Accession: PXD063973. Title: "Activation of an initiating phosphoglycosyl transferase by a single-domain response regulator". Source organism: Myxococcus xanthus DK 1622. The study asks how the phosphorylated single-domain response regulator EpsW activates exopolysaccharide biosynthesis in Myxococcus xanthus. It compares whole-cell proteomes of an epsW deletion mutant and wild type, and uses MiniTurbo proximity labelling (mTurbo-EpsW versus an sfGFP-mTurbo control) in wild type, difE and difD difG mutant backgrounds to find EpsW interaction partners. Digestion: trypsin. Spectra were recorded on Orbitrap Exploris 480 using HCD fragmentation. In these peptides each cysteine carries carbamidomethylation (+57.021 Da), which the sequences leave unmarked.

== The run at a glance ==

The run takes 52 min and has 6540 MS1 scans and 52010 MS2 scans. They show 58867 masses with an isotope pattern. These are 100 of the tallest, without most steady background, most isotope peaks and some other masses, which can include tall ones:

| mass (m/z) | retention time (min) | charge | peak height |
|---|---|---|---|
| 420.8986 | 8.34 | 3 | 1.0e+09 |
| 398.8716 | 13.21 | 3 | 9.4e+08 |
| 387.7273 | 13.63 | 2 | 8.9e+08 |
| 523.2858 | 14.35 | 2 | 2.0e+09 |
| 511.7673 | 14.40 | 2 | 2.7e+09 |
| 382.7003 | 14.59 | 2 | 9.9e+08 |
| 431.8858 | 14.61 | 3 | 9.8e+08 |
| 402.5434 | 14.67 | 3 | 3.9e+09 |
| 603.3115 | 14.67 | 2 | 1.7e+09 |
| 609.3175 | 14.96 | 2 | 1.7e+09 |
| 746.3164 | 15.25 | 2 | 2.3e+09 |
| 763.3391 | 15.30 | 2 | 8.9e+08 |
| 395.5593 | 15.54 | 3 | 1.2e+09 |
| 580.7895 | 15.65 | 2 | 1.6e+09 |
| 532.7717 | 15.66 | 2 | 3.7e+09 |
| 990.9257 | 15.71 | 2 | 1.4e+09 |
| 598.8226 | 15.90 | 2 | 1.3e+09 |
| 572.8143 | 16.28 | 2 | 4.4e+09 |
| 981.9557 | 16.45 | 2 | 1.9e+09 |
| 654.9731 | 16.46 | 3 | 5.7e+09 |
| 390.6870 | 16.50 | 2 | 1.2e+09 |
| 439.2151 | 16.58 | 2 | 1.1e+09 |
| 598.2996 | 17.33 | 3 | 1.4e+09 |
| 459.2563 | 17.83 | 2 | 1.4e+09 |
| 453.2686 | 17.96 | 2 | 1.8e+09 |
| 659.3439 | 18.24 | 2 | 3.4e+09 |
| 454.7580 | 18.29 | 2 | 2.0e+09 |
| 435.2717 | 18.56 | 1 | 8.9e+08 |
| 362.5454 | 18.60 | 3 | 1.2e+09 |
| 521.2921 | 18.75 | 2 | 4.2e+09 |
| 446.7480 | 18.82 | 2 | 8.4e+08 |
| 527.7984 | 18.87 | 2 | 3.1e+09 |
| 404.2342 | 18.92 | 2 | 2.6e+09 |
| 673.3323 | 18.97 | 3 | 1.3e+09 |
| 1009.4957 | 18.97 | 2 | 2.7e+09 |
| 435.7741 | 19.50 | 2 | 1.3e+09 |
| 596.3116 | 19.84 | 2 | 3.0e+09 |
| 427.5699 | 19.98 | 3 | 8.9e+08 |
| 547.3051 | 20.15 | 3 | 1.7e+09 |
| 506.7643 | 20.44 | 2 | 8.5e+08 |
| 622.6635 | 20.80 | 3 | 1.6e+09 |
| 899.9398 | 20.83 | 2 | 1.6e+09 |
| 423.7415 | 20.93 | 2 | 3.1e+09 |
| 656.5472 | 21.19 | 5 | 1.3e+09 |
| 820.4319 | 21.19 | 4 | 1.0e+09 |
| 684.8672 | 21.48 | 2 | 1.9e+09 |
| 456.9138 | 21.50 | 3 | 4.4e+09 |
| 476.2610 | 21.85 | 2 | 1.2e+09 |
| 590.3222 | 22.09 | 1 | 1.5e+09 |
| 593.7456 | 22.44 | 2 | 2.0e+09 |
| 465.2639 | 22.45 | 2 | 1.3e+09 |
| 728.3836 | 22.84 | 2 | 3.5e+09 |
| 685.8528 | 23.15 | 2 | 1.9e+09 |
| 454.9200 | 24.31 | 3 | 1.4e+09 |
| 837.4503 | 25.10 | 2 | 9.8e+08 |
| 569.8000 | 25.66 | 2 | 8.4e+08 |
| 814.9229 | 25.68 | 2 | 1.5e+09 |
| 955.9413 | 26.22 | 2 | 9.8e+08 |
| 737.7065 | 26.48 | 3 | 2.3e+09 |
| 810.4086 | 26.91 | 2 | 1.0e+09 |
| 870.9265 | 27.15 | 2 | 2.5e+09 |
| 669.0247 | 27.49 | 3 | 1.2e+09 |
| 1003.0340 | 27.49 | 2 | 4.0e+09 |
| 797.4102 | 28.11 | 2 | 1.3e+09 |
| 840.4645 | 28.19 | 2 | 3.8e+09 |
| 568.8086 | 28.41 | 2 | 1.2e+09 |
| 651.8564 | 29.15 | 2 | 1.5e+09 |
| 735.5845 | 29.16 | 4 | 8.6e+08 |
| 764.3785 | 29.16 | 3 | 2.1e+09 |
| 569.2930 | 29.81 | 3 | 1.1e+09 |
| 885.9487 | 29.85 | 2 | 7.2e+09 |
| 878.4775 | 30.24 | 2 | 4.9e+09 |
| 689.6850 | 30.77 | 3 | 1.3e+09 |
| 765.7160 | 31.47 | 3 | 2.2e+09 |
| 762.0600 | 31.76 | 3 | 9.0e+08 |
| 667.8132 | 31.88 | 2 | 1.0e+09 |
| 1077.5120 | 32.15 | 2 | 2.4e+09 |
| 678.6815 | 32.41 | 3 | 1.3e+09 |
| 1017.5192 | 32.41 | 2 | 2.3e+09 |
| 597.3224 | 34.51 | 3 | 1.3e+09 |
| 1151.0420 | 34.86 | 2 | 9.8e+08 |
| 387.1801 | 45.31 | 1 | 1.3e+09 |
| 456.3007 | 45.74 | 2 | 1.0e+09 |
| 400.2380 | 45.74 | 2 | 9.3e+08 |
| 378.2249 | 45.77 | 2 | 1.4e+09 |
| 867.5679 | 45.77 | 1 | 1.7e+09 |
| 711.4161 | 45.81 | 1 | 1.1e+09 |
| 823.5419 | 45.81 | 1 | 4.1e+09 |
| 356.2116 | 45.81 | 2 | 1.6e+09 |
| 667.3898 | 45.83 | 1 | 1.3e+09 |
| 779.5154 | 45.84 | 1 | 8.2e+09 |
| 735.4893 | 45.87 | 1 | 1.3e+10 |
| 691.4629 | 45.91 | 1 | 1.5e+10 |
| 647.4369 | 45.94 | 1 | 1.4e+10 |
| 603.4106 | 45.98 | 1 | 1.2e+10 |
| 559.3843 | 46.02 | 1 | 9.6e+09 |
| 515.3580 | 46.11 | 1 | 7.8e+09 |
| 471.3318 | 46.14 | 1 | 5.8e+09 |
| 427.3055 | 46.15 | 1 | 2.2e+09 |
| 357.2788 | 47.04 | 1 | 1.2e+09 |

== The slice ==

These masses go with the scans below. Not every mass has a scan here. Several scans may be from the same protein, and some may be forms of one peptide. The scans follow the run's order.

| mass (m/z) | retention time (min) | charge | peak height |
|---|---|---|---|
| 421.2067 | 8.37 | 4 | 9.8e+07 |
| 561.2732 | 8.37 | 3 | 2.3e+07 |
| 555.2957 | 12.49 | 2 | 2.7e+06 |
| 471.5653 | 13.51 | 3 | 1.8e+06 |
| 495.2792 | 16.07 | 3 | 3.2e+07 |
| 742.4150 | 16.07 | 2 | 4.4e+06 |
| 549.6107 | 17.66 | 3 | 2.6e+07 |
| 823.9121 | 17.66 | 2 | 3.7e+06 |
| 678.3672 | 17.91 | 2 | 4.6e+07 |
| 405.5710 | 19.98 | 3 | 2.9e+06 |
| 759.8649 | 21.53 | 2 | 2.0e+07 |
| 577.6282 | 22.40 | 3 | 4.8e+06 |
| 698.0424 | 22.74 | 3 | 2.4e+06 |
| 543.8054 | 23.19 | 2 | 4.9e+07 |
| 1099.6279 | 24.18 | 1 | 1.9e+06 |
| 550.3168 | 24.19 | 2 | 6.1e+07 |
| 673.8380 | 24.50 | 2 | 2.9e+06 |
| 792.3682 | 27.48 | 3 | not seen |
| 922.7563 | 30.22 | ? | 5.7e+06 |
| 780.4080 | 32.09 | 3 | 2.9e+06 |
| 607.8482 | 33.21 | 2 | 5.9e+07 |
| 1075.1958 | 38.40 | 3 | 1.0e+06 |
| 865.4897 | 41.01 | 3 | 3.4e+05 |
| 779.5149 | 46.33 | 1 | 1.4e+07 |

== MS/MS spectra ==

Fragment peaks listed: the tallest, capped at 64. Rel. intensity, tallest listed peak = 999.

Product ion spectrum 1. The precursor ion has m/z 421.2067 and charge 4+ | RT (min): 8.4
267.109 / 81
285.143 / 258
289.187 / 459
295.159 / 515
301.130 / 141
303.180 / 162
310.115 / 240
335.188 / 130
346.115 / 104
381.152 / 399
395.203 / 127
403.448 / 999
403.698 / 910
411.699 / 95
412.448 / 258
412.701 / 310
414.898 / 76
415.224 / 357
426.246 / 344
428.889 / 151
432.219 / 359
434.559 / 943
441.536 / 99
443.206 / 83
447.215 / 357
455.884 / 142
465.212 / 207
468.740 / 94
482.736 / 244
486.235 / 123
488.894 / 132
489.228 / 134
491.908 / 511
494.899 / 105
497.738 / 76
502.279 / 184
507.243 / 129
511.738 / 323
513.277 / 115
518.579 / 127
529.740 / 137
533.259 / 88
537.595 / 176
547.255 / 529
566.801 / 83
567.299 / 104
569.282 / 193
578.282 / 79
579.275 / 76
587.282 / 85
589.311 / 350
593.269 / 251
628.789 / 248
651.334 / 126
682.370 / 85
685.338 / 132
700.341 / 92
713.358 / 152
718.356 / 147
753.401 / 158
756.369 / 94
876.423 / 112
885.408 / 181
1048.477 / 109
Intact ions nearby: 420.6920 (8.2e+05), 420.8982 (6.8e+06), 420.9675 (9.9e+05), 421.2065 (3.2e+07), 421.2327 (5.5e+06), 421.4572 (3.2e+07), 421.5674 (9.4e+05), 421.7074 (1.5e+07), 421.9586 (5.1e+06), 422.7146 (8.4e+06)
Assigned peaks: y(3) +AAK 289.187; y(4) +H 426.246; y(5) +Y 589.311; y(5)++ 295.159; y(6) +E 718.356; y(7)++ +A 395.203; y(11)++ 651.334; y(11)+++ 434.559; y(13)+++ +GD 491.908; y(14)+++ +H 537.595; y(14)++++ 403.448; b(4) 381.152; b(8)++ 447.215; b(9)++ +A 482.736; b(10)++ +E 547.255; b(11)++ +Y 628.789; b(12)+++ +H 465.212; b(13)+++ +A 488.894; y(6)-H2O 700.341; int. YH 301.130; int. HGD 310.115; int. YHAA 443.206; int. LREN 513.277; y(14)++++ isotope 403.698; b(13)+++ isotope 489.228
Candidate: AHGDLRENAEYHAAK (0.99)
Source protein: Transcription elongation factor GreA (greA, Q1D6X1)
Probably co-isolated: KEHIAIHEAGR, 3+, precursor 420.90. Ions: y(3) 303.180; y(4) 432.219; y(5) 569.282; y(7) 753.401

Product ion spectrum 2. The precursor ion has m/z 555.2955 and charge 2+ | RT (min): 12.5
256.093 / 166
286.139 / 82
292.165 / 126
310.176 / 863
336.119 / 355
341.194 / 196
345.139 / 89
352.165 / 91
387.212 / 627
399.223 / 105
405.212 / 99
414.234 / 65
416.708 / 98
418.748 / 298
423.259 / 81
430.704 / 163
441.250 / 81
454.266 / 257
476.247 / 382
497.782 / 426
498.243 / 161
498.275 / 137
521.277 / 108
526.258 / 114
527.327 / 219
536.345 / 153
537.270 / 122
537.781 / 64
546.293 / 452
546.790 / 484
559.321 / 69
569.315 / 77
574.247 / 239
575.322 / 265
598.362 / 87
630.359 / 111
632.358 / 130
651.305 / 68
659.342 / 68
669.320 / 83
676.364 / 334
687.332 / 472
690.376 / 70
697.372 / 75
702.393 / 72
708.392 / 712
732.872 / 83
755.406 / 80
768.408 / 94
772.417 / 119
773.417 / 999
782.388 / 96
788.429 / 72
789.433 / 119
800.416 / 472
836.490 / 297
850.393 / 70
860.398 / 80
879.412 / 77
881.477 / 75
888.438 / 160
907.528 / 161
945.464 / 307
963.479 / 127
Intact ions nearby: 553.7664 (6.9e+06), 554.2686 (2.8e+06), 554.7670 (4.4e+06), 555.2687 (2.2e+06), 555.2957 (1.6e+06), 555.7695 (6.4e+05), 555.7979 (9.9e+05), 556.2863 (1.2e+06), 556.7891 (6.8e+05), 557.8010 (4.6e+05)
Assigned peaks: none
Candidate: no peptide assigned
Some peaks fit a peptide that may have been co-isolated: YGDPTVATER, 2+, precursor 554.77. Ions: b(3) 336.119; y(3) 405.212; y(4) 476.247; y(6) 676.364; y(7) 773.417; y(8) 888.438; y(9) 945.464

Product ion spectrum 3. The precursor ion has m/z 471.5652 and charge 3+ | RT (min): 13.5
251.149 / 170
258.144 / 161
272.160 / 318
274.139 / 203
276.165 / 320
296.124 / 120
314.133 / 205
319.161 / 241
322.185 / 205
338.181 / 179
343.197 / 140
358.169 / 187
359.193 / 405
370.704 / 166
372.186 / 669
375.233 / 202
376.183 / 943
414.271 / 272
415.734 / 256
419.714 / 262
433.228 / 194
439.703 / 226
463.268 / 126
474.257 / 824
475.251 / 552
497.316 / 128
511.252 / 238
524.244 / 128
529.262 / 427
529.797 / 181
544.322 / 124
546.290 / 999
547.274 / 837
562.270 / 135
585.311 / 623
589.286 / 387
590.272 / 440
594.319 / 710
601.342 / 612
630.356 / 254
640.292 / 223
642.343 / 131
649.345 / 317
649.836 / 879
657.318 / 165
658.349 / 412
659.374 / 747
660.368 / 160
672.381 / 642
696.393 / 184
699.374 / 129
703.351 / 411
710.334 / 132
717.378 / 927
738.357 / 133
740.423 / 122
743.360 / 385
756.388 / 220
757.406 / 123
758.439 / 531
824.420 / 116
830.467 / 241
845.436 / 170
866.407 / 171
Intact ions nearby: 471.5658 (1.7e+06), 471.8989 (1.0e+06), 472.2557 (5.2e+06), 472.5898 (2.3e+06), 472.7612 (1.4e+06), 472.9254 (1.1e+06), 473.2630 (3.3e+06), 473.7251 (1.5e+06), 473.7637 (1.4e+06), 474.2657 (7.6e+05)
Assigned peaks: y(5) 547.274; y(5)++ 274.139; y(6) +Y 710.334; b(5) 590.272; b(6) +L 703.351; b(7) +Y 866.407; y(5)-H2O 529.262; a(5) 562.270
Candidate: SDLHHLYPTDSK (0.90)
Source protein: Preprotein convertase P-domain/extracellular ribounuclease domain protein (MXAN_6041, Q1CZJ7)

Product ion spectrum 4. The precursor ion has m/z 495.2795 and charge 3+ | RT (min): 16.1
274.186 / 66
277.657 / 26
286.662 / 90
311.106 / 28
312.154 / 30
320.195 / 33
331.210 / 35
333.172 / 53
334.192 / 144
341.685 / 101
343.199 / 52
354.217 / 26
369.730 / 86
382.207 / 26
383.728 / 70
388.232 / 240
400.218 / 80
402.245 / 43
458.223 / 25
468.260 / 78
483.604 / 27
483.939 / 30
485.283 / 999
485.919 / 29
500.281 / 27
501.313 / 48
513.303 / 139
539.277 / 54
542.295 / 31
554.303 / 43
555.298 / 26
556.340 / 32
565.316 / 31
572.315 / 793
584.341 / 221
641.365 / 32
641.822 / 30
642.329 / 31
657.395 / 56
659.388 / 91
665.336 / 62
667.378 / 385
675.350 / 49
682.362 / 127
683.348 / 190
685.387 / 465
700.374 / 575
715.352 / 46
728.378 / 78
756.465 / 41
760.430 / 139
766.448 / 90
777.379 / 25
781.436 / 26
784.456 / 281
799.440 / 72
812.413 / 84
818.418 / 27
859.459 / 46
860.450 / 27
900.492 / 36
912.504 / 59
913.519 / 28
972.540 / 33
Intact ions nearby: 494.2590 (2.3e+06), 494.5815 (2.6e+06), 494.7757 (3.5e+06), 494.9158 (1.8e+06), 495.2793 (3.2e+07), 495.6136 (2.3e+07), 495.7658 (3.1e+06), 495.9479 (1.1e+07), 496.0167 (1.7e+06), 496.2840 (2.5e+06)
Assigned peaks: y(2) +VR 274.186; y(3) +G 331.210; y(4) +G 388.232; y(5) +P 485.283; y(6) +S 572.315; y(6)++ 286.662; y(7) +Q 700.374; y(8) +V 799.440; y(9) +T 900.492; b(4) 400.218; b(5) +I 513.303; b(6) +A 584.341; b(7) +T 685.387; b(7)++ 343.199; b(8) +V 784.456; b(9) +Q 912.504; b(10)++ +S 500.281; y(5)-NH3 468.260; y(6)-H2O 554.303; y(6)-H2O++ 277.657; y(7)-H2O 682.362; y(7)-NH3 683.348; y(7)-H2O++ 341.685; y(8)-H2O 781.436; b(4)-H2O 382.207; b(7)-H2O 667.378; b(7)-H2O++ 334.192; b(8)-H2O 766.448; b(8)-H2O++ 383.728; a(7) 657.395; a(8) 756.465
Candidate: KVGDIATVQSPGGVR (0.99)
Source protein: Transcription elongation factor GreA (greA, Q1D6X1)
Probably co-isolated: EVTSAVNLR, 2+, precursor 494.77. Ions: y(3) 402.245; y(4) 501.313; y(6) 659.388; y(7) 760.430

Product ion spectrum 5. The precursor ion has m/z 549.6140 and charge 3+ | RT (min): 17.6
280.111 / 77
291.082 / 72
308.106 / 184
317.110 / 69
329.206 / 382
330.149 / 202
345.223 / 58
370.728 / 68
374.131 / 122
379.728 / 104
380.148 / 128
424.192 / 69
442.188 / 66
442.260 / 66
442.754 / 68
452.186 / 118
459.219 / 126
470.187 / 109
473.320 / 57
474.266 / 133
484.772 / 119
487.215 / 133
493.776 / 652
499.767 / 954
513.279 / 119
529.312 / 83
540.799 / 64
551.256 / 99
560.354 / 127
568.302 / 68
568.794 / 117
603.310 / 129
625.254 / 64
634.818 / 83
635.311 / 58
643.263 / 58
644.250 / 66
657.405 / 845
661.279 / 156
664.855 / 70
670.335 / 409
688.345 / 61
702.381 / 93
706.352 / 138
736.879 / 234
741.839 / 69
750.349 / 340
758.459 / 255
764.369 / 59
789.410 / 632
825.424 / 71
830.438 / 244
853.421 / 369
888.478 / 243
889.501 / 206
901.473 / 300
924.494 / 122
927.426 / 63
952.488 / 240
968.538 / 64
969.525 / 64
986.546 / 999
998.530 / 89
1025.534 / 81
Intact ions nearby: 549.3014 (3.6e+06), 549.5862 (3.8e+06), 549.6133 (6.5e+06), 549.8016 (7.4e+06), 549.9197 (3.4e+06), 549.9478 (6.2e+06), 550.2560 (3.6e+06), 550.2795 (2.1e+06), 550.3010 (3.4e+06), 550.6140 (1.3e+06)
Assigned peaks: y(4) 473.320; y(5) +S 560.354; y(6) +P 657.405; y(6)++ 329.206; y(7) +T 758.459; y(7)++ 379.728; y(8) +M 889.501; y(9) +P 986.546; y(9)++ 493.776; y(12)++ +DNI 664.855; y(14)++ +GS 736.879; b(7) 661.279; y(7)-H2O++ 370.728; y(9)-H2O 968.538; y(9)-NH3 969.525; y(9)-H2O++ 484.772; b(7)-H2O 643.263; b(7)-NH3 644.250; int. SDN 317.110; int. PMT 330.149; int. GSDN 374.131
Candidate: SSGSDNIPMTPSGLRK (0.90)
Source protein: Transcription elongation factor GreA (greA, Q1D6X1)
Probably co-isolated: VPAGDALAVER, 2+, precursor 549.30. Ions: y(4) 474.266; y(8) 830.438; y(9) 901.473; y(10) 998.530

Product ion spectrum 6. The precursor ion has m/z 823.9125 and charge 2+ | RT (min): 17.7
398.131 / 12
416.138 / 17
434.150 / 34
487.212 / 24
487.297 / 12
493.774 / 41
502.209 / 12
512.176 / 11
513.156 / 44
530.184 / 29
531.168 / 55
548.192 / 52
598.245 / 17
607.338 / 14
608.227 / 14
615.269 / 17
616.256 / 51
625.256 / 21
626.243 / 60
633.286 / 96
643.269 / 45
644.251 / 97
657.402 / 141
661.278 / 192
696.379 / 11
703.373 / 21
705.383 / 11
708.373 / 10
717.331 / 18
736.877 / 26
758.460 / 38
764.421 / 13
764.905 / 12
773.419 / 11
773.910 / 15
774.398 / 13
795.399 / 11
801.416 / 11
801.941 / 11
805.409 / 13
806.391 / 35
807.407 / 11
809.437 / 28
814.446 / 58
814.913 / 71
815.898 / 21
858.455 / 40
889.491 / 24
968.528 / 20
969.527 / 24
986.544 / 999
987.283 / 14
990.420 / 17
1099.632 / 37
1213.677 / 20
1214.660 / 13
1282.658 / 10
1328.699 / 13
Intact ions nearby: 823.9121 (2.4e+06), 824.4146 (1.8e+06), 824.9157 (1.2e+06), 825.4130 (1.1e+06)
Same neutral mass as scan 5, in a different charge state and at about the same time. Shared peaks include scan 5's b(7), y(6), y(7), y(8), y(9), y(9)++ and y(14)++.
Assigned peaks: y(6) 657.402; y(7) +T 758.460; y(8) +M 889.491; y(9) +P 986.544; y(9)++ 493.774; y(10) +I 1099.632; y(11) +N 1213.677; y(11)++ 607.338; y(12) +D 1328.699; y(13)++ +S 708.373; y(14)++ +G 736.877; b(5) 434.150; b(6) +N 548.192; b(7) +I 661.278; b(10) +PMT 990.420; y(9)-H2O 968.528; y(9)-NH3 969.527; b(5)-H2O 416.138; b(6)-H2O 530.184; b(6)-NH3 531.168; b(7)-H2O 643.269; b(7)-NH3 644.251; a(7) 633.286; precursor-H2O++ 814.913
Candidate: SSGSDNIPMTPSGLRK (0.99)
Source protein: Transcription elongation factor GreA (greA, Q1D6X1)

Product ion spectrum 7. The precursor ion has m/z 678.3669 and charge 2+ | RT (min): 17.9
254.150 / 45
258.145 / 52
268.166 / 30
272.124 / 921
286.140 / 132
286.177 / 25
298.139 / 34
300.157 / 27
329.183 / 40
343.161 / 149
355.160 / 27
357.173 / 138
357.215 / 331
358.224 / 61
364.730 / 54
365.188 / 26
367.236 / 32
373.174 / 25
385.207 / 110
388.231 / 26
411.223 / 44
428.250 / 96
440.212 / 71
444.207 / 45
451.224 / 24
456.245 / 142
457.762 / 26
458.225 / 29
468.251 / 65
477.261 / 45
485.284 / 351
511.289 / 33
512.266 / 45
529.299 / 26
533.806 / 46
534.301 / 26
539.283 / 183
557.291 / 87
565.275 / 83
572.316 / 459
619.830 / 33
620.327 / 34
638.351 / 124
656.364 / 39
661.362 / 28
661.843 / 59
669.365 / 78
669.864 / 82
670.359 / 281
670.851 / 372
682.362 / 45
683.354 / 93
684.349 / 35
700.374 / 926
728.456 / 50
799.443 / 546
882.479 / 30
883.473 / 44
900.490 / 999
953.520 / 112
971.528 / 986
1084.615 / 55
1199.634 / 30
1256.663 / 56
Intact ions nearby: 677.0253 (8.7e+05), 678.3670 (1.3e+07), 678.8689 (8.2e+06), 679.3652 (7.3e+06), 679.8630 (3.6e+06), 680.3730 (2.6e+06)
Against scan 4, this peptide measures about 128.10 Da lighter. Recurring here: that scan's y(4), y(5), y(6), y(7), y(8) and y(9). Shifted by that mass: scan 4's b(4) to 272.124 (b(3) here), b(5) to 385.207 (b(4) here), b(6) to 456.245 (b(5) here), b(7) to 557.291 (b(6) here), b(8) to 656.364 (b(7) here).
Assigned peaks: y(4) 388.231; y(5) +P 485.284; y(6) +S 572.316; y(7) +Q 700.374; y(8) +V 799.443; y(9) +T 900.490; y(10) +A 971.528; y(11) +I 1084.615; y(12) +D 1199.634; y(13) +G 1256.663; b(3) +VGD 272.124; b(4) +I 385.207; b(5) +A 456.245; b(6) +T 557.291; b(7) +V 656.364; y(7)-H2O 682.362; y(7)-NH3 683.354; y(9)-H2O 882.479; y(10)-H2O 953.520; y(10)-H2O++ 477.261; y(11)-H2O++ 533.806; y(11)-NH3++ 534.301; y(13)-H2O++ 619.830; y(13)-NH3++ 620.327; b(6)-H2O 539.283; b(7)-H2O 638.351; a(4) 357.215; a(5) 428.250; a(6) 529.299; precursor-H2O++ 669.365; int. IAT-H2O 268.166; int. GDI 286.140; int. IAT 286.177; int. DIA 300.157; int. TVQ 329.183; precursor-H2O++ isotope 669.864
Candidate: VGDIATVQSPGGVR (0.99)
Source protein: Transcription elongation factor GreA (greA, Q1D6X1)

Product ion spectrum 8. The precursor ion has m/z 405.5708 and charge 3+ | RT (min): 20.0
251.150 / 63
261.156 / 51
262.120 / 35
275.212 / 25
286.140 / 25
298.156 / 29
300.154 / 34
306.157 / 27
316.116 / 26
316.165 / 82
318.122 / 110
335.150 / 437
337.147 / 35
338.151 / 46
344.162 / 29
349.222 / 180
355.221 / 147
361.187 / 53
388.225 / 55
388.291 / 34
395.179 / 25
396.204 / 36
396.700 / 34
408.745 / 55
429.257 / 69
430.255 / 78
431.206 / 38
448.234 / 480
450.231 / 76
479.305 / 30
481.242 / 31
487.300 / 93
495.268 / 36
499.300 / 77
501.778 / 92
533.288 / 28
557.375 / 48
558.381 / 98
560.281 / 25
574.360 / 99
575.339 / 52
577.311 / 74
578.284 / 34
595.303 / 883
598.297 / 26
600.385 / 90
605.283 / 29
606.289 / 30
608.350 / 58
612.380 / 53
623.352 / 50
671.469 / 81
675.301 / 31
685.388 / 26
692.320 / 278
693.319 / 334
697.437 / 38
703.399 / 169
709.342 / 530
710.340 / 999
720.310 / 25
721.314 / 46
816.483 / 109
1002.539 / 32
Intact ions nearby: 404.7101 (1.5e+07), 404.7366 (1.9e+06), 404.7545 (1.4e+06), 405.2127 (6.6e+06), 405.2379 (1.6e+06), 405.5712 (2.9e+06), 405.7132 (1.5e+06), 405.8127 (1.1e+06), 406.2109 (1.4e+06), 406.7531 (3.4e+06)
Assigned peaks: y(2) +KK 275.212; y(3) +L 388.291; y(5) +AD 574.360; y(6) +E 703.399; y(7) +I 816.483; y(7)++ 408.745; y(9) +GE 1002.539; y(9)++ 501.778; y(6)-H2O 685.388
Candidate: LVGEIEADLKK (0.90)
Source protein: Transcription elongation factor GreA (greA, Q1D6X1)

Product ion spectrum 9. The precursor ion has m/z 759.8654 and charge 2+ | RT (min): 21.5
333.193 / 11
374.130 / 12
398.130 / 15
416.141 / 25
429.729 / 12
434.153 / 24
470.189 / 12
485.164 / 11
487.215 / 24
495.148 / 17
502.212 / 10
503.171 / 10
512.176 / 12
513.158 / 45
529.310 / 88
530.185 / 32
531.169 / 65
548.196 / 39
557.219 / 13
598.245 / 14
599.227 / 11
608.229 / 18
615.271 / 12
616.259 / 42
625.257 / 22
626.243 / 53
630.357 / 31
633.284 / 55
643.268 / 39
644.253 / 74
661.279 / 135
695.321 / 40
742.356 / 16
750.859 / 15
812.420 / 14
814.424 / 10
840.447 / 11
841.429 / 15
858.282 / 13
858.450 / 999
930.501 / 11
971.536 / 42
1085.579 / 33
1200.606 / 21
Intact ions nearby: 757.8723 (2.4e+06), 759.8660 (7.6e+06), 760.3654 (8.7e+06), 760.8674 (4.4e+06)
Relative to scan 6, this peptide measures about 128.09 Da lighter. Shared peaks include that scan's b(5), b(6) and b(7). Shifted by that mass, divided by the ion's charge: scan 6's y(6) to 529.310 (y(5) here), y(7) to 630.357 (y(6) here), y(9) to 858.450 (y(8) here), y(9)++ to 429.729 (y(8)++ here), y(10) to 971.536 (y(9) here).
Assigned peaks: y(5) 529.310; y(6) +T 630.357; y(8) +PM 858.450; y(8)++ 429.729; y(9) +I 971.536; y(10) +N 1085.579; y(11) +D 1200.606; b(5) 434.153; b(6) +N 548.196; b(7) +I 661.279; y(8)-H2O 840.447; y(8)-NH3 841.429; b(5)-H2O 416.141; b(6)-H2O 530.185; b(6)-NH3 531.169; b(7)-H2O 643.268; b(7)-NH3 644.253; a(7) 633.284; precursor-H2O++ 750.859; int. GSDN 374.130
Candidate: SSGSDNIPMTPSGLR (0.90)
Source protein: Transcription elongation factor GreA (greA, Q1D6X1)

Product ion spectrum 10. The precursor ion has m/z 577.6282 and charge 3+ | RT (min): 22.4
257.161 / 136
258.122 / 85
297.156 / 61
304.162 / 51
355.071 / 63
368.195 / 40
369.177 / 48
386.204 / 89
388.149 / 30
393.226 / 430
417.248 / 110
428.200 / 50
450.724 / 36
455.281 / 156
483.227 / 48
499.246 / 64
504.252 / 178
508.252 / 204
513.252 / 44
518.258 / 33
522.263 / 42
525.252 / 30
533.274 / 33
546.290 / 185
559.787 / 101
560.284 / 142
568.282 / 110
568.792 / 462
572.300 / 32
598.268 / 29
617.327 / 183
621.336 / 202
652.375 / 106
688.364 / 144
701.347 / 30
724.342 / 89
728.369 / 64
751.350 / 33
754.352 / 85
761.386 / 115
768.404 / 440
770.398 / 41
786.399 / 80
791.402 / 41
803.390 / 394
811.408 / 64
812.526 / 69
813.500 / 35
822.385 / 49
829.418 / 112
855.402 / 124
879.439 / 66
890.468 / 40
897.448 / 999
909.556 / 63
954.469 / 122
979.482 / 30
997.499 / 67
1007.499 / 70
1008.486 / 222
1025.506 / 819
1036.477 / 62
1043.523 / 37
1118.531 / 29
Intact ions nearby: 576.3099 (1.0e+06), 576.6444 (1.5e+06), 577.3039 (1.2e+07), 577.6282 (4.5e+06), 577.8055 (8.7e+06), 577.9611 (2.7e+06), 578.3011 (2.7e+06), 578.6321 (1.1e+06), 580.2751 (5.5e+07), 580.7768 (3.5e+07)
Assigned peaks: y(2) +ER 304.162; y(3) +I 417.248; y(4) +E 546.290; y(5) +A 617.327; y(6) +A 688.364; y(7) +D 803.390; y(10) +DTV 1118.531; b(2) +AW 258.122; b(6) 728.369; b(7) +T 829.418; b(9) +VD 1043.523; b(9)++ 522.263; b(7)-H2O 811.408; b(9)-H2O 1025.506; b(9)-H2O++ 513.252
Candidate: AWNKLDTVDAAEIER (0.99)
Source protein: Preprotein convertase P-domain/extracellular ribounuclease domain protein (MXAN_6041, Q1CZJ7)
Probably co-isolated: KQEFLDFAR, 2+, precursor 577.30. Ions: b(2) 257.161; b(3) 386.204; y(3) 393.226; y(4) 508.252; b(4) 533.274; y(5) 621.336; b(6) 761.386; y(6) 768.404; y(7) 897.448

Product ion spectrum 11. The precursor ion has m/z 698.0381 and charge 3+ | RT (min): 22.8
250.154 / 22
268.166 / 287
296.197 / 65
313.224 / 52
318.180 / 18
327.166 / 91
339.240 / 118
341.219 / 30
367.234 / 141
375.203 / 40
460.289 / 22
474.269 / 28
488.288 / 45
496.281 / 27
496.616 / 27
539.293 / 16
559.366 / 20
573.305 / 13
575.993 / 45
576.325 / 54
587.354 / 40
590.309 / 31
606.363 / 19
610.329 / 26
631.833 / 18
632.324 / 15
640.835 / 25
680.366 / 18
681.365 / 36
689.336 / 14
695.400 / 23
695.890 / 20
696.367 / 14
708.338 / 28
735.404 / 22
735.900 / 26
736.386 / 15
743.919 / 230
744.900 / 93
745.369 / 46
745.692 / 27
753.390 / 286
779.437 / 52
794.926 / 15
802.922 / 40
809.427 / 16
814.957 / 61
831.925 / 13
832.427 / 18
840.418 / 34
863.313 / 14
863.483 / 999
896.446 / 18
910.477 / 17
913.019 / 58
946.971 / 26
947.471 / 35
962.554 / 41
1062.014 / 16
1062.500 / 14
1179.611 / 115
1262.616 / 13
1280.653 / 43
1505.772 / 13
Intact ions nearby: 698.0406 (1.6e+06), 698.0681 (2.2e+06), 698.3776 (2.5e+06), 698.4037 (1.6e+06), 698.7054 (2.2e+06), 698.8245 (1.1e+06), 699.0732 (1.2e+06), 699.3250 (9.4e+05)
Assigned peaks: y(5) 539.293; y(6) +A 610.329; y(7) +A 681.365; y(8) +Q 809.427; y(9) +T 910.477; y(12) +PTA 1179.611; y(12)++ 590.309; y(13) +T 1280.653; y(13)++ 640.835; y(15) +PQ 1505.772; y(15)++ 753.390; y(16)++ +V 802.922; b(4) 341.219; b(5) +F 488.288; b(6) +V 587.354; y(13)-H2O++ 631.833; y(13)-NH3++ 632.324; a(4) 313.224; a(5) 460.289; int. AVF 318.180; int. PQT 327.166; int. GAVF 375.203
Candidate: LGAVFVPQTPTATQAAASHPK (0.90)
Source protein: Preprotein convertase P-domain/extracellular ribounuclease domain protein (MXAN_6041, Q1CZJ7)

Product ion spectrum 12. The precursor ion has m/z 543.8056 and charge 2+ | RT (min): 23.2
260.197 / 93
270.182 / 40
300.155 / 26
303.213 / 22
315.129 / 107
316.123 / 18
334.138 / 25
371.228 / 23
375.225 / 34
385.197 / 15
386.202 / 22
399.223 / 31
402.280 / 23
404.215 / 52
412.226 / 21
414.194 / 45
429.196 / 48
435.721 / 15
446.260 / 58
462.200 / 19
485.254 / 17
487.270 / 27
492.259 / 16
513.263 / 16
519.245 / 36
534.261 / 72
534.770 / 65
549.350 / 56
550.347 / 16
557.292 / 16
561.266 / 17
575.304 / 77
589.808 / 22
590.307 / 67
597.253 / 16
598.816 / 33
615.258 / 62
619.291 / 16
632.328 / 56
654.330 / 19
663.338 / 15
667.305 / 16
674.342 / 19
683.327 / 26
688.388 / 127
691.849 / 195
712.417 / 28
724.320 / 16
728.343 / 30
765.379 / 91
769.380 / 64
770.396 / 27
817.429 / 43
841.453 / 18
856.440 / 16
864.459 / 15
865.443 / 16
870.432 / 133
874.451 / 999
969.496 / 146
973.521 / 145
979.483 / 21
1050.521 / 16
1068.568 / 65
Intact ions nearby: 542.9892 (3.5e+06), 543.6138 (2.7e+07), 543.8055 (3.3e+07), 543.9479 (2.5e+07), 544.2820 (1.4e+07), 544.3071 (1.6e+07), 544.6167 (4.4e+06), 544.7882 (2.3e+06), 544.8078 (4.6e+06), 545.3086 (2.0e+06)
Against scan 8, this peptide measures about 128.09 Da lighter. Moved by the same mass: scan 8's y(3) to 260.197 (y(2) here), y(5) to 446.260 (y(4) here), y(6) to 575.304 (y(5) here), y(7) to 688.388 (y(6) here), y(9) to 874.451 (y(8) here).
Assigned peaks: y(2) +LK 260.197; y(3) +D 375.225; y(4) +A 446.260; y(5) +E 575.304; y(6) +I 688.388; y(7) +E 817.429; y(8) +G 874.451; y(9) +V 973.521; b(3) +LVG 270.182; b(4) +E 399.223; y(5)-H2O 557.292; y(8)-H2O 856.440; a(4) 371.228; int. GEI 300.155; int. GEIE 429.196
Candidate: LVGEIEADLK (0.99)
Source protein: Transcription elongation factor GreA (greA, Q1D6X1)
Probably co-isolated: VFGEQVVTHLDAEGK, 3+, precursor 543.61. Ions: y(4) 404.215; y(5) 519.245; b(5) 561.266; y(6) 632.328; y(7) 769.380; y(8) 870.432; y(9) 969.496; y(10) 1068.568

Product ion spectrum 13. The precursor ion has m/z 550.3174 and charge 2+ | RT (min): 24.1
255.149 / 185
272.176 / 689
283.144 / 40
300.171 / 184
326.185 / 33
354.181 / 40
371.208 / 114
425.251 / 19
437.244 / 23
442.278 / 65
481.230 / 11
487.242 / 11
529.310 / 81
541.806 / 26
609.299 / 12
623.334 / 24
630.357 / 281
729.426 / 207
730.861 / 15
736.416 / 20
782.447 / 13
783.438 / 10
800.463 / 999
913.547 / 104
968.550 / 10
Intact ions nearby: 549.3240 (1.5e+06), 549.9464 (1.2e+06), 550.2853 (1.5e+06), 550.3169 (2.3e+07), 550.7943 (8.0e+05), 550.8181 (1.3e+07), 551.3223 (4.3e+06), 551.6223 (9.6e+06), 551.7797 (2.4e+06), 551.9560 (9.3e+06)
Assigned peaks: y(4) 442.278; y(5) +S 529.310; y(6) +T 630.357; y(7) +V 729.426; y(8) +A 800.463; y(9) +I 913.547; b(2) +WI 300.171; b(3) +A 371.208; y(4)-NH3 425.251; y(8)-H2O 782.447; y(8)-NH3 783.438; a(2) 272.176; precursor-NH3++ 541.806
Candidate: WIAVTSPVAR (0.99)
Source protein: Transcription elongation factor GreA (greA, Q1D6X1)

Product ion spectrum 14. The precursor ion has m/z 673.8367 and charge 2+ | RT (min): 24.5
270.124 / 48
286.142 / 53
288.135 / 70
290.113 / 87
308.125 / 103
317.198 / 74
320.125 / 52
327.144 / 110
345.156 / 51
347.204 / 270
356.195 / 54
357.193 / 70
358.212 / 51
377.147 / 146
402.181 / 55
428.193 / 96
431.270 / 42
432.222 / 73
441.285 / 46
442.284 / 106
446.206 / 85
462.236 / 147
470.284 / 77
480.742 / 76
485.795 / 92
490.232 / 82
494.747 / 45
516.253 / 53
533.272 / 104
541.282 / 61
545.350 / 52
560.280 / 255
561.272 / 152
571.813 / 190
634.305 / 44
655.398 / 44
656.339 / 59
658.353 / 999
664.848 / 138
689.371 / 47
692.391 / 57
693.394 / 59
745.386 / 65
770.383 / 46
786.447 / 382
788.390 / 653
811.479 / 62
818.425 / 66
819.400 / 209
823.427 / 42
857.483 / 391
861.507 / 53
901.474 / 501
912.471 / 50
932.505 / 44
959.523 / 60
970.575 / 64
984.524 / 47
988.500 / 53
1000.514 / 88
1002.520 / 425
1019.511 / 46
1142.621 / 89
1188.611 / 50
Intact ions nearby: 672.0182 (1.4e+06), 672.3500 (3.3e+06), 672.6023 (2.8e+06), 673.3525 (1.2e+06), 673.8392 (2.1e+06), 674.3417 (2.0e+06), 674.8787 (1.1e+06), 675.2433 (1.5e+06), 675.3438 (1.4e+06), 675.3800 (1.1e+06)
Assigned peaks: y(3) +AAR 317.198; y(4) +D 432.222; y(5) +Q 560.280; y(7) +EV 788.390; y(8) +L 901.474; y(9) +T 1002.520; y(10) +W 1188.611; b(3) +GTW 345.156; b(4) +T 446.206; y(7)-H2O 770.383; y(9)-H2O 984.524; b(3)-H2O 327.144; b(4)-H2O 428.193; b(5)-H2O 541.282
Candidate: GTWTLEVQDAAR (0.99)
Source protein: Preprotein convertase P-domain/extracellular ribounuclease domain protein (MXAN_6041, Q1CZJ7)

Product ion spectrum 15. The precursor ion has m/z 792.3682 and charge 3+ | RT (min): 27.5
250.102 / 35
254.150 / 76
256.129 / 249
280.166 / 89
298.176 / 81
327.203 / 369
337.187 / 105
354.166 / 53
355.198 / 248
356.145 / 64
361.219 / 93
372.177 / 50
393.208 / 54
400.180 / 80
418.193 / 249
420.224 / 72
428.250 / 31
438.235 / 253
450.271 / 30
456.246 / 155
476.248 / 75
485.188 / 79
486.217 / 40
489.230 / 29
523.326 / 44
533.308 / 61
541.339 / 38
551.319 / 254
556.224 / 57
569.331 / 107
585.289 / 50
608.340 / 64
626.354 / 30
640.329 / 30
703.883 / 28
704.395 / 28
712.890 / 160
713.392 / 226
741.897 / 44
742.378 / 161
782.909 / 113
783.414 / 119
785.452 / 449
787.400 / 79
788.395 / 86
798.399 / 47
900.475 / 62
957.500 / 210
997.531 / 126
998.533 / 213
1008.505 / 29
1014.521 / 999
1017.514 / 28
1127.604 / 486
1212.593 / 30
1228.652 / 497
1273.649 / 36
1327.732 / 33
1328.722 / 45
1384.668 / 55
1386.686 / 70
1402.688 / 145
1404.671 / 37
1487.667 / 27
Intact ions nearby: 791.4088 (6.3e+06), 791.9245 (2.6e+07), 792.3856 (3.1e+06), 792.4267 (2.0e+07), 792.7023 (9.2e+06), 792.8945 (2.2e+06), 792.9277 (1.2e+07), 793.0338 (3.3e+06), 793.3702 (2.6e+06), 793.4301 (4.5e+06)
Assigned peaks: y(3) +SGS 250.102; y(5) +PA 418.193; y(6) +A 489.230; b(3) +ELE 372.177; b(8) 997.531; b(10) +FE 1273.649; b(11) +E 1402.688; y(5)-H2O 400.180; b(3)-H2O 354.166; b(11)-H2O 1384.668
Candidate: ELEVQEIRFEEPEEEAPASGS (0.90)
Source protein: Transcription elongation factor GreA (greA, Q1D6X1)
Probably co-isolated: TGPVTIGGDPLVDSVR, 2+, precursor 791.93. Ions: b(3) 256.129; b(4) 355.198; y(3) 361.219; b(5) 456.246; y(4) 476.248; b(6) 569.331; b(7) 626.354; y(7) 785.452; b(9) 798.399; y(8) 900.475; y(9) 957.500; y(10) 1014.521; y(11) 1127.604; y(12) 1228.652

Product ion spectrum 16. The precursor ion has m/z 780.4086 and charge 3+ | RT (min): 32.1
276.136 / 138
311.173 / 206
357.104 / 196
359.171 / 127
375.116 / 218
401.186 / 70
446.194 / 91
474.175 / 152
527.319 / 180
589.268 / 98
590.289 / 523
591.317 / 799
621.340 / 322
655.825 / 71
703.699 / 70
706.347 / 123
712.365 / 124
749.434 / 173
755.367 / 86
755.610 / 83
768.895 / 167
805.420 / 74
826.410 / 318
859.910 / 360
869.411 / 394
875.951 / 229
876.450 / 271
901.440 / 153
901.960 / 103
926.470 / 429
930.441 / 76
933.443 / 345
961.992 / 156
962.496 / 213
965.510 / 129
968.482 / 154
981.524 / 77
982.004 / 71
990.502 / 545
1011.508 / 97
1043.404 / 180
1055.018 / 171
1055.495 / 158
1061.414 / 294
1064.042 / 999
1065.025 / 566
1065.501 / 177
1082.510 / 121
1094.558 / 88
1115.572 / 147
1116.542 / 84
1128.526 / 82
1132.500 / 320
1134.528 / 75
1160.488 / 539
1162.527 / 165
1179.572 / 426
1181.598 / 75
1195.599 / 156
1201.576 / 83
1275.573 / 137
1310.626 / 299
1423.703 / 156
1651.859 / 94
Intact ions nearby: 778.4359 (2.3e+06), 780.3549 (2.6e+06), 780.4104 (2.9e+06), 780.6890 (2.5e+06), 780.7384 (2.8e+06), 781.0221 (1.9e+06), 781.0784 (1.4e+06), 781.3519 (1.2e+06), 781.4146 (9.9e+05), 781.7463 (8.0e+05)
Assigned peaks: y(5) 621.340; y(5)++ 311.173; y(6) +K 749.434; y(8) +TD 965.510; y(9) +E 1094.558; y(10) +T 1195.599; y(11) +D 1310.626; y(11)++ 655.825; y(12) +L 1423.703; y(12)++ 712.365; y(13)++ +L 768.895; y(14)++ +D 826.410; y(15)++ +V 875.951; y(16)++ +T 926.470; y(17)++ +A 961.992; y(18)++ +G 990.502; y(19)++ +F 1064.042; y(18)-NH3++ 982.004; y(19)-H2O++ 1055.018; int. FGA 276.136; y(15)++ isotope 876.450; y(17)++ isotope 962.496
Candidate: VIFGATVDLLDTETDKPVSYR (0.99)
Source protein: Transcription elongation factor GreA (greA, Q1D6X1)

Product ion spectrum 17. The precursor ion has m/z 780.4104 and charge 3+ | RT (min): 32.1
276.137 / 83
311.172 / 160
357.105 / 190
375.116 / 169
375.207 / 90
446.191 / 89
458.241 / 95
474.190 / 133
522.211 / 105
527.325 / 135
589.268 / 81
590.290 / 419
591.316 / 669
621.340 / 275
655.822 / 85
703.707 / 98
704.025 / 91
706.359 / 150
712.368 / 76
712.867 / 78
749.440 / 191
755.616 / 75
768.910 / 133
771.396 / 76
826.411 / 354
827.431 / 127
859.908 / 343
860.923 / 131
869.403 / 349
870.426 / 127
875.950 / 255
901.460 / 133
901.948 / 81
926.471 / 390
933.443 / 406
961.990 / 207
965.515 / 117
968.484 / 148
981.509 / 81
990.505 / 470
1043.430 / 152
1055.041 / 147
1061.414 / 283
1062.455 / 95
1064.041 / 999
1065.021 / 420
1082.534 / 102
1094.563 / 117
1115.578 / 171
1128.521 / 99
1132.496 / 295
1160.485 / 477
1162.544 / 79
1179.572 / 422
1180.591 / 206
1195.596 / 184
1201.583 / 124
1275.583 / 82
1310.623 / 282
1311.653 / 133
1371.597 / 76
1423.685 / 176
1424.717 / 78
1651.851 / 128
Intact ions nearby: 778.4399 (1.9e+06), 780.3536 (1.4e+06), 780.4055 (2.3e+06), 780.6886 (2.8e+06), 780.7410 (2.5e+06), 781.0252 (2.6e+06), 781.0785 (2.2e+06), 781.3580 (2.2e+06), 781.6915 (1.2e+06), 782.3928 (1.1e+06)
Same precursor as scan 16 and at about the same time. Recurring here: that scan's y(12)++, y(13)++, y(14)++, y(15)++, y(16)++, y(17)++, y(18)++ and y(19)++.
Assigned peaks: y(5) 621.340; y(5)++ 311.172; y(6) +K 749.440; y(8) +TD 965.515; y(9) +E 1094.563; y(10) +T 1195.596; y(11) +D 1310.623; y(11)++ 655.822; y(12) +L 1423.685; y(12)++ 712.368; y(13)++ +L 768.910; y(14) +D 1651.851; y(14)++ 826.411; y(15)++ +V 875.950; y(16)++ +T 926.471; y(17)++ +A 961.990; y(18)++ +G 990.505; y(19)++ +F 1064.041; y(18)-H2O++ 981.509; y(19)-H2O++ 1055.041; int. FGA 276.137; y(12)++ isotope 712.867
Candidate: VIFGATVDLLDTETDKPVSYR (0.99)
Source protein: Transcription elongation factor GreA (greA, Q1D6X1)

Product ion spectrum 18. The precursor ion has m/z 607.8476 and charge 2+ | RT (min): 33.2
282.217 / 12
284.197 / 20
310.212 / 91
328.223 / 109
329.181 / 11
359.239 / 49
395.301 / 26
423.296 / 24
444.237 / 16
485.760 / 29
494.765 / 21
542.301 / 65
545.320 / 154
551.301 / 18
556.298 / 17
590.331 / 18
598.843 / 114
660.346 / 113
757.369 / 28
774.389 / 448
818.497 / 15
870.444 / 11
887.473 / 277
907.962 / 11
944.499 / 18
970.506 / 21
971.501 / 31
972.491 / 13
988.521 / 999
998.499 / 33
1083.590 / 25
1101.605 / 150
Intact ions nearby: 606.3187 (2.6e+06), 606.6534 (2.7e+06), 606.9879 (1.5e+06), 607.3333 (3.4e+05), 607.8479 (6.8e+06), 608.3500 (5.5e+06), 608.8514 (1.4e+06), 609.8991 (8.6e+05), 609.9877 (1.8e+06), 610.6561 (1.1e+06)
Assigned peaks: y(3) +IAR 359.239; y(4) +W 545.320; y(5) +D 660.346; y(6) +N 774.389; y(7) +L 887.473; y(7)++ 444.237; y(8) +T 988.521; y(8)++ 494.765; y(9) +L 1101.605; y(9)++ 551.301; b(3) +ILT 328.223; y(6)-NH3 757.369; y(7)-NH3 870.444; y(8)-H2O 970.506; y(8)-NH3 971.501; y(8)-H2O++ 485.760; y(9)-H2O 1083.590; y(9)-H2O++ 542.301; b(3)-H2O 310.212; b(4)-H2O 423.296; precursor-H2O++ 598.843; int. TLN 329.181
Candidate: ILTLNDWIAR (0.99)
Source protein: Transcription elongation factor GreA (greA, Q1D6X1)

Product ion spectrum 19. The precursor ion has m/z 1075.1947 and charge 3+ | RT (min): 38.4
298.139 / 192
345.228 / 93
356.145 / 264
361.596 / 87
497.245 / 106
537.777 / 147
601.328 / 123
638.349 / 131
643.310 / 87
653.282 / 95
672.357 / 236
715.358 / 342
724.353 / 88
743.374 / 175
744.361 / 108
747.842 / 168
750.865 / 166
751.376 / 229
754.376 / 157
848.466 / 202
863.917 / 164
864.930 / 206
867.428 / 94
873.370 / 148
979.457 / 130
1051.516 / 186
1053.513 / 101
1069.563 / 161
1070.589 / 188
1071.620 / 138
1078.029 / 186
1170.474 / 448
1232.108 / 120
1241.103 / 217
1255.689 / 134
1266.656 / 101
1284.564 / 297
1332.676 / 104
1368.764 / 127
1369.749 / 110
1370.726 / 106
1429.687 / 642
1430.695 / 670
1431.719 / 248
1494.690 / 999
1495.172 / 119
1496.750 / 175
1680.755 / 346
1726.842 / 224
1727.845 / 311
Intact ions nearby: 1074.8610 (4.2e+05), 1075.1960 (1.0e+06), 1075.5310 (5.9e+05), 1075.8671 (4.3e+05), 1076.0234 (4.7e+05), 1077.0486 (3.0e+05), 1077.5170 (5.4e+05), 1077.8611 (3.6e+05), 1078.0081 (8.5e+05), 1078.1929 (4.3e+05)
Assigned peaks: y(3) +GLR 345.228; y(8) 848.466; y(10)++ +PE 537.777; y(13) +PEE 1429.687; y(13)++ 715.358; y(14)++ +A 750.865; y(16) +PE 1726.842; y(16)++ 863.917; b(7) 743.374; b(10)-H2O 1051.516; int. PEA 298.139; int. EPE 356.145; int. PEAPEE 653.282; y(13) isotope 1430.695; y(16) isotope 1727.845
Candidate: SWGLDIAPQTPVTEPEAPEEPEGGLFEGLR isolated at M+2 (0.60)
Source protein: Preprotein convertase P-domain/extracellular ribounuclease domain protein (MXAN_6041, Q1CZJ7), if the peptide is right

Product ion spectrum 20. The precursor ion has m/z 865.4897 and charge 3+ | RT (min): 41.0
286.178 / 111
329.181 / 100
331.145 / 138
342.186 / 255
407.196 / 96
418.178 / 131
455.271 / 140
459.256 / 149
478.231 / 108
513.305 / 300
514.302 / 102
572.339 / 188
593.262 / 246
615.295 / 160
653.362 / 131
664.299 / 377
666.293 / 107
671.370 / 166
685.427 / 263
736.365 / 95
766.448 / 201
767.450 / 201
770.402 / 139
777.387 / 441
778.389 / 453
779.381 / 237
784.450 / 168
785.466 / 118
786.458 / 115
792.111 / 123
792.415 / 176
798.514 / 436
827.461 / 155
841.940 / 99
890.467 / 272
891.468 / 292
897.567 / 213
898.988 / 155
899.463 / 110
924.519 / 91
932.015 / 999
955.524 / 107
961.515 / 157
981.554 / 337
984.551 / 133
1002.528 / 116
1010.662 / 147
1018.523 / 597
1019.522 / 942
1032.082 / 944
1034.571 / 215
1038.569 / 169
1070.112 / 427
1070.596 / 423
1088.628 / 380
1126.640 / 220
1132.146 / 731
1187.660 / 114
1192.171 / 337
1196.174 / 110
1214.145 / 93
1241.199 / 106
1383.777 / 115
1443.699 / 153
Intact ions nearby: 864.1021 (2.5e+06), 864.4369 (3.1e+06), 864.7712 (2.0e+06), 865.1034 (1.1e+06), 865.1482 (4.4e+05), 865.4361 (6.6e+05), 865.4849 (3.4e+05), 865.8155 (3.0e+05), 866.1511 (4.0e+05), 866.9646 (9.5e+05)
Assigned peaks: none
Candidate: unidentified
Some peaks fit a peptide that may have been co-isolated: LPMIATLNDLKEEDLVIILSQPK, 3+, precursor 865.15. Ions: b(3) 342.186; b(4) 455.271; y(4) 459.256; y(5) 572.339; y(6) 685.427; y(9) 1010.662; y(12) 1383.777

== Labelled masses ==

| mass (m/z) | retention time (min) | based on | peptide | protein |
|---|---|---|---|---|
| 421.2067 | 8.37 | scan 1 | AHGDLRENAEYHAAK | greA |
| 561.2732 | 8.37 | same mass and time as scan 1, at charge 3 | AHGDLRENAEYHAAK | greA |
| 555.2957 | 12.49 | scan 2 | unlabelled | - |
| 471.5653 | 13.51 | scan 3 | SDLHHLYPTDSK | Preprotein convertase P-domain/extracellular ribounuclease domain protein (Q1CZJ7) |
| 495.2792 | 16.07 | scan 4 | KVGDIATVQSPGGVR | greA |
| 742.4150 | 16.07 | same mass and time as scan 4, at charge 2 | KVGDIATVQSPGGVR | greA |
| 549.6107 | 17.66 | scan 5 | SSGSDNIPMTPSGLRK | greA |
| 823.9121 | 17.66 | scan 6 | SSGSDNIPMTPSGLRK | greA |
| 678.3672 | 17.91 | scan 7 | VGDIATVQSPGGVR | greA |
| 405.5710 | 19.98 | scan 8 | LVGEIEADLKK | greA |
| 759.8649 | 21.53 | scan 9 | SSGSDNIPMTPSGLR | greA |
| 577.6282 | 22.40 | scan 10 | AWNKLDTVDAAEIER | Preprotein convertase P-domain/extracellular ribounuclease domain protein (Q1CZJ7) |
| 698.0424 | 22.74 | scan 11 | LGAVFVPQTPTATQAAASHPK | Preprotein convertase P-domain/extracellular ribounuclease domain protein (Q1CZJ7) |
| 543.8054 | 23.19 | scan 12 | LVGEIEADLK | greA |
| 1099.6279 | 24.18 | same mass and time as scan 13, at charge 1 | WIAVTSPVAR | greA |
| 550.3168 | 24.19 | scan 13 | WIAVTSPVAR | greA |
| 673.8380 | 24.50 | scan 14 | GTWTLEVQDAAR | Preprotein convertase P-domain/extracellular ribounuclease domain protein (Q1CZJ7) |
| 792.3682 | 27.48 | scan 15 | ELEVQEIRFEEPEEEAPASGS | greA |
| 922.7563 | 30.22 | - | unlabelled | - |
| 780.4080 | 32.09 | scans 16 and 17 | VIFGATVDLLDTETDKPVSYR | greA |
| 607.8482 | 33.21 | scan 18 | ILTLNDWIAR | greA |
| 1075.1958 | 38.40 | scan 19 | SWGLDIAPQTPVTEPEAPEEPEGGLFEGLR isolated at M+2 (uncertain) | Preprotein convertase P-domain/extracellular ribounuclease domain protein (Q1CZJ7), if the peptide is right |
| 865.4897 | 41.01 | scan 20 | unlabelled | - |
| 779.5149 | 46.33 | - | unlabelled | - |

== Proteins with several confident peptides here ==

- Scans 1, 4, 5, 6, 7, 8, 9, 12, 13, 15, 16, 17 and 18: 11 peptides of Transcription elongation factor GreA (greA, Q1D6X1). These scans cover residues 2-17, 42-56, 66-75, 89-120, 122-131 and 137-172 of its 172 residues.
- Scans 3, 10, 11 and 14: 4 peptides of Preprotein convertase P-domain/extracellular ribounuclease domain protein (MXAN_6041, Q1CZJ7). These scans cover residues 57-77, 173-184, 298-309 and 379-393 of its 420 residues. Scan 19 may belong here too.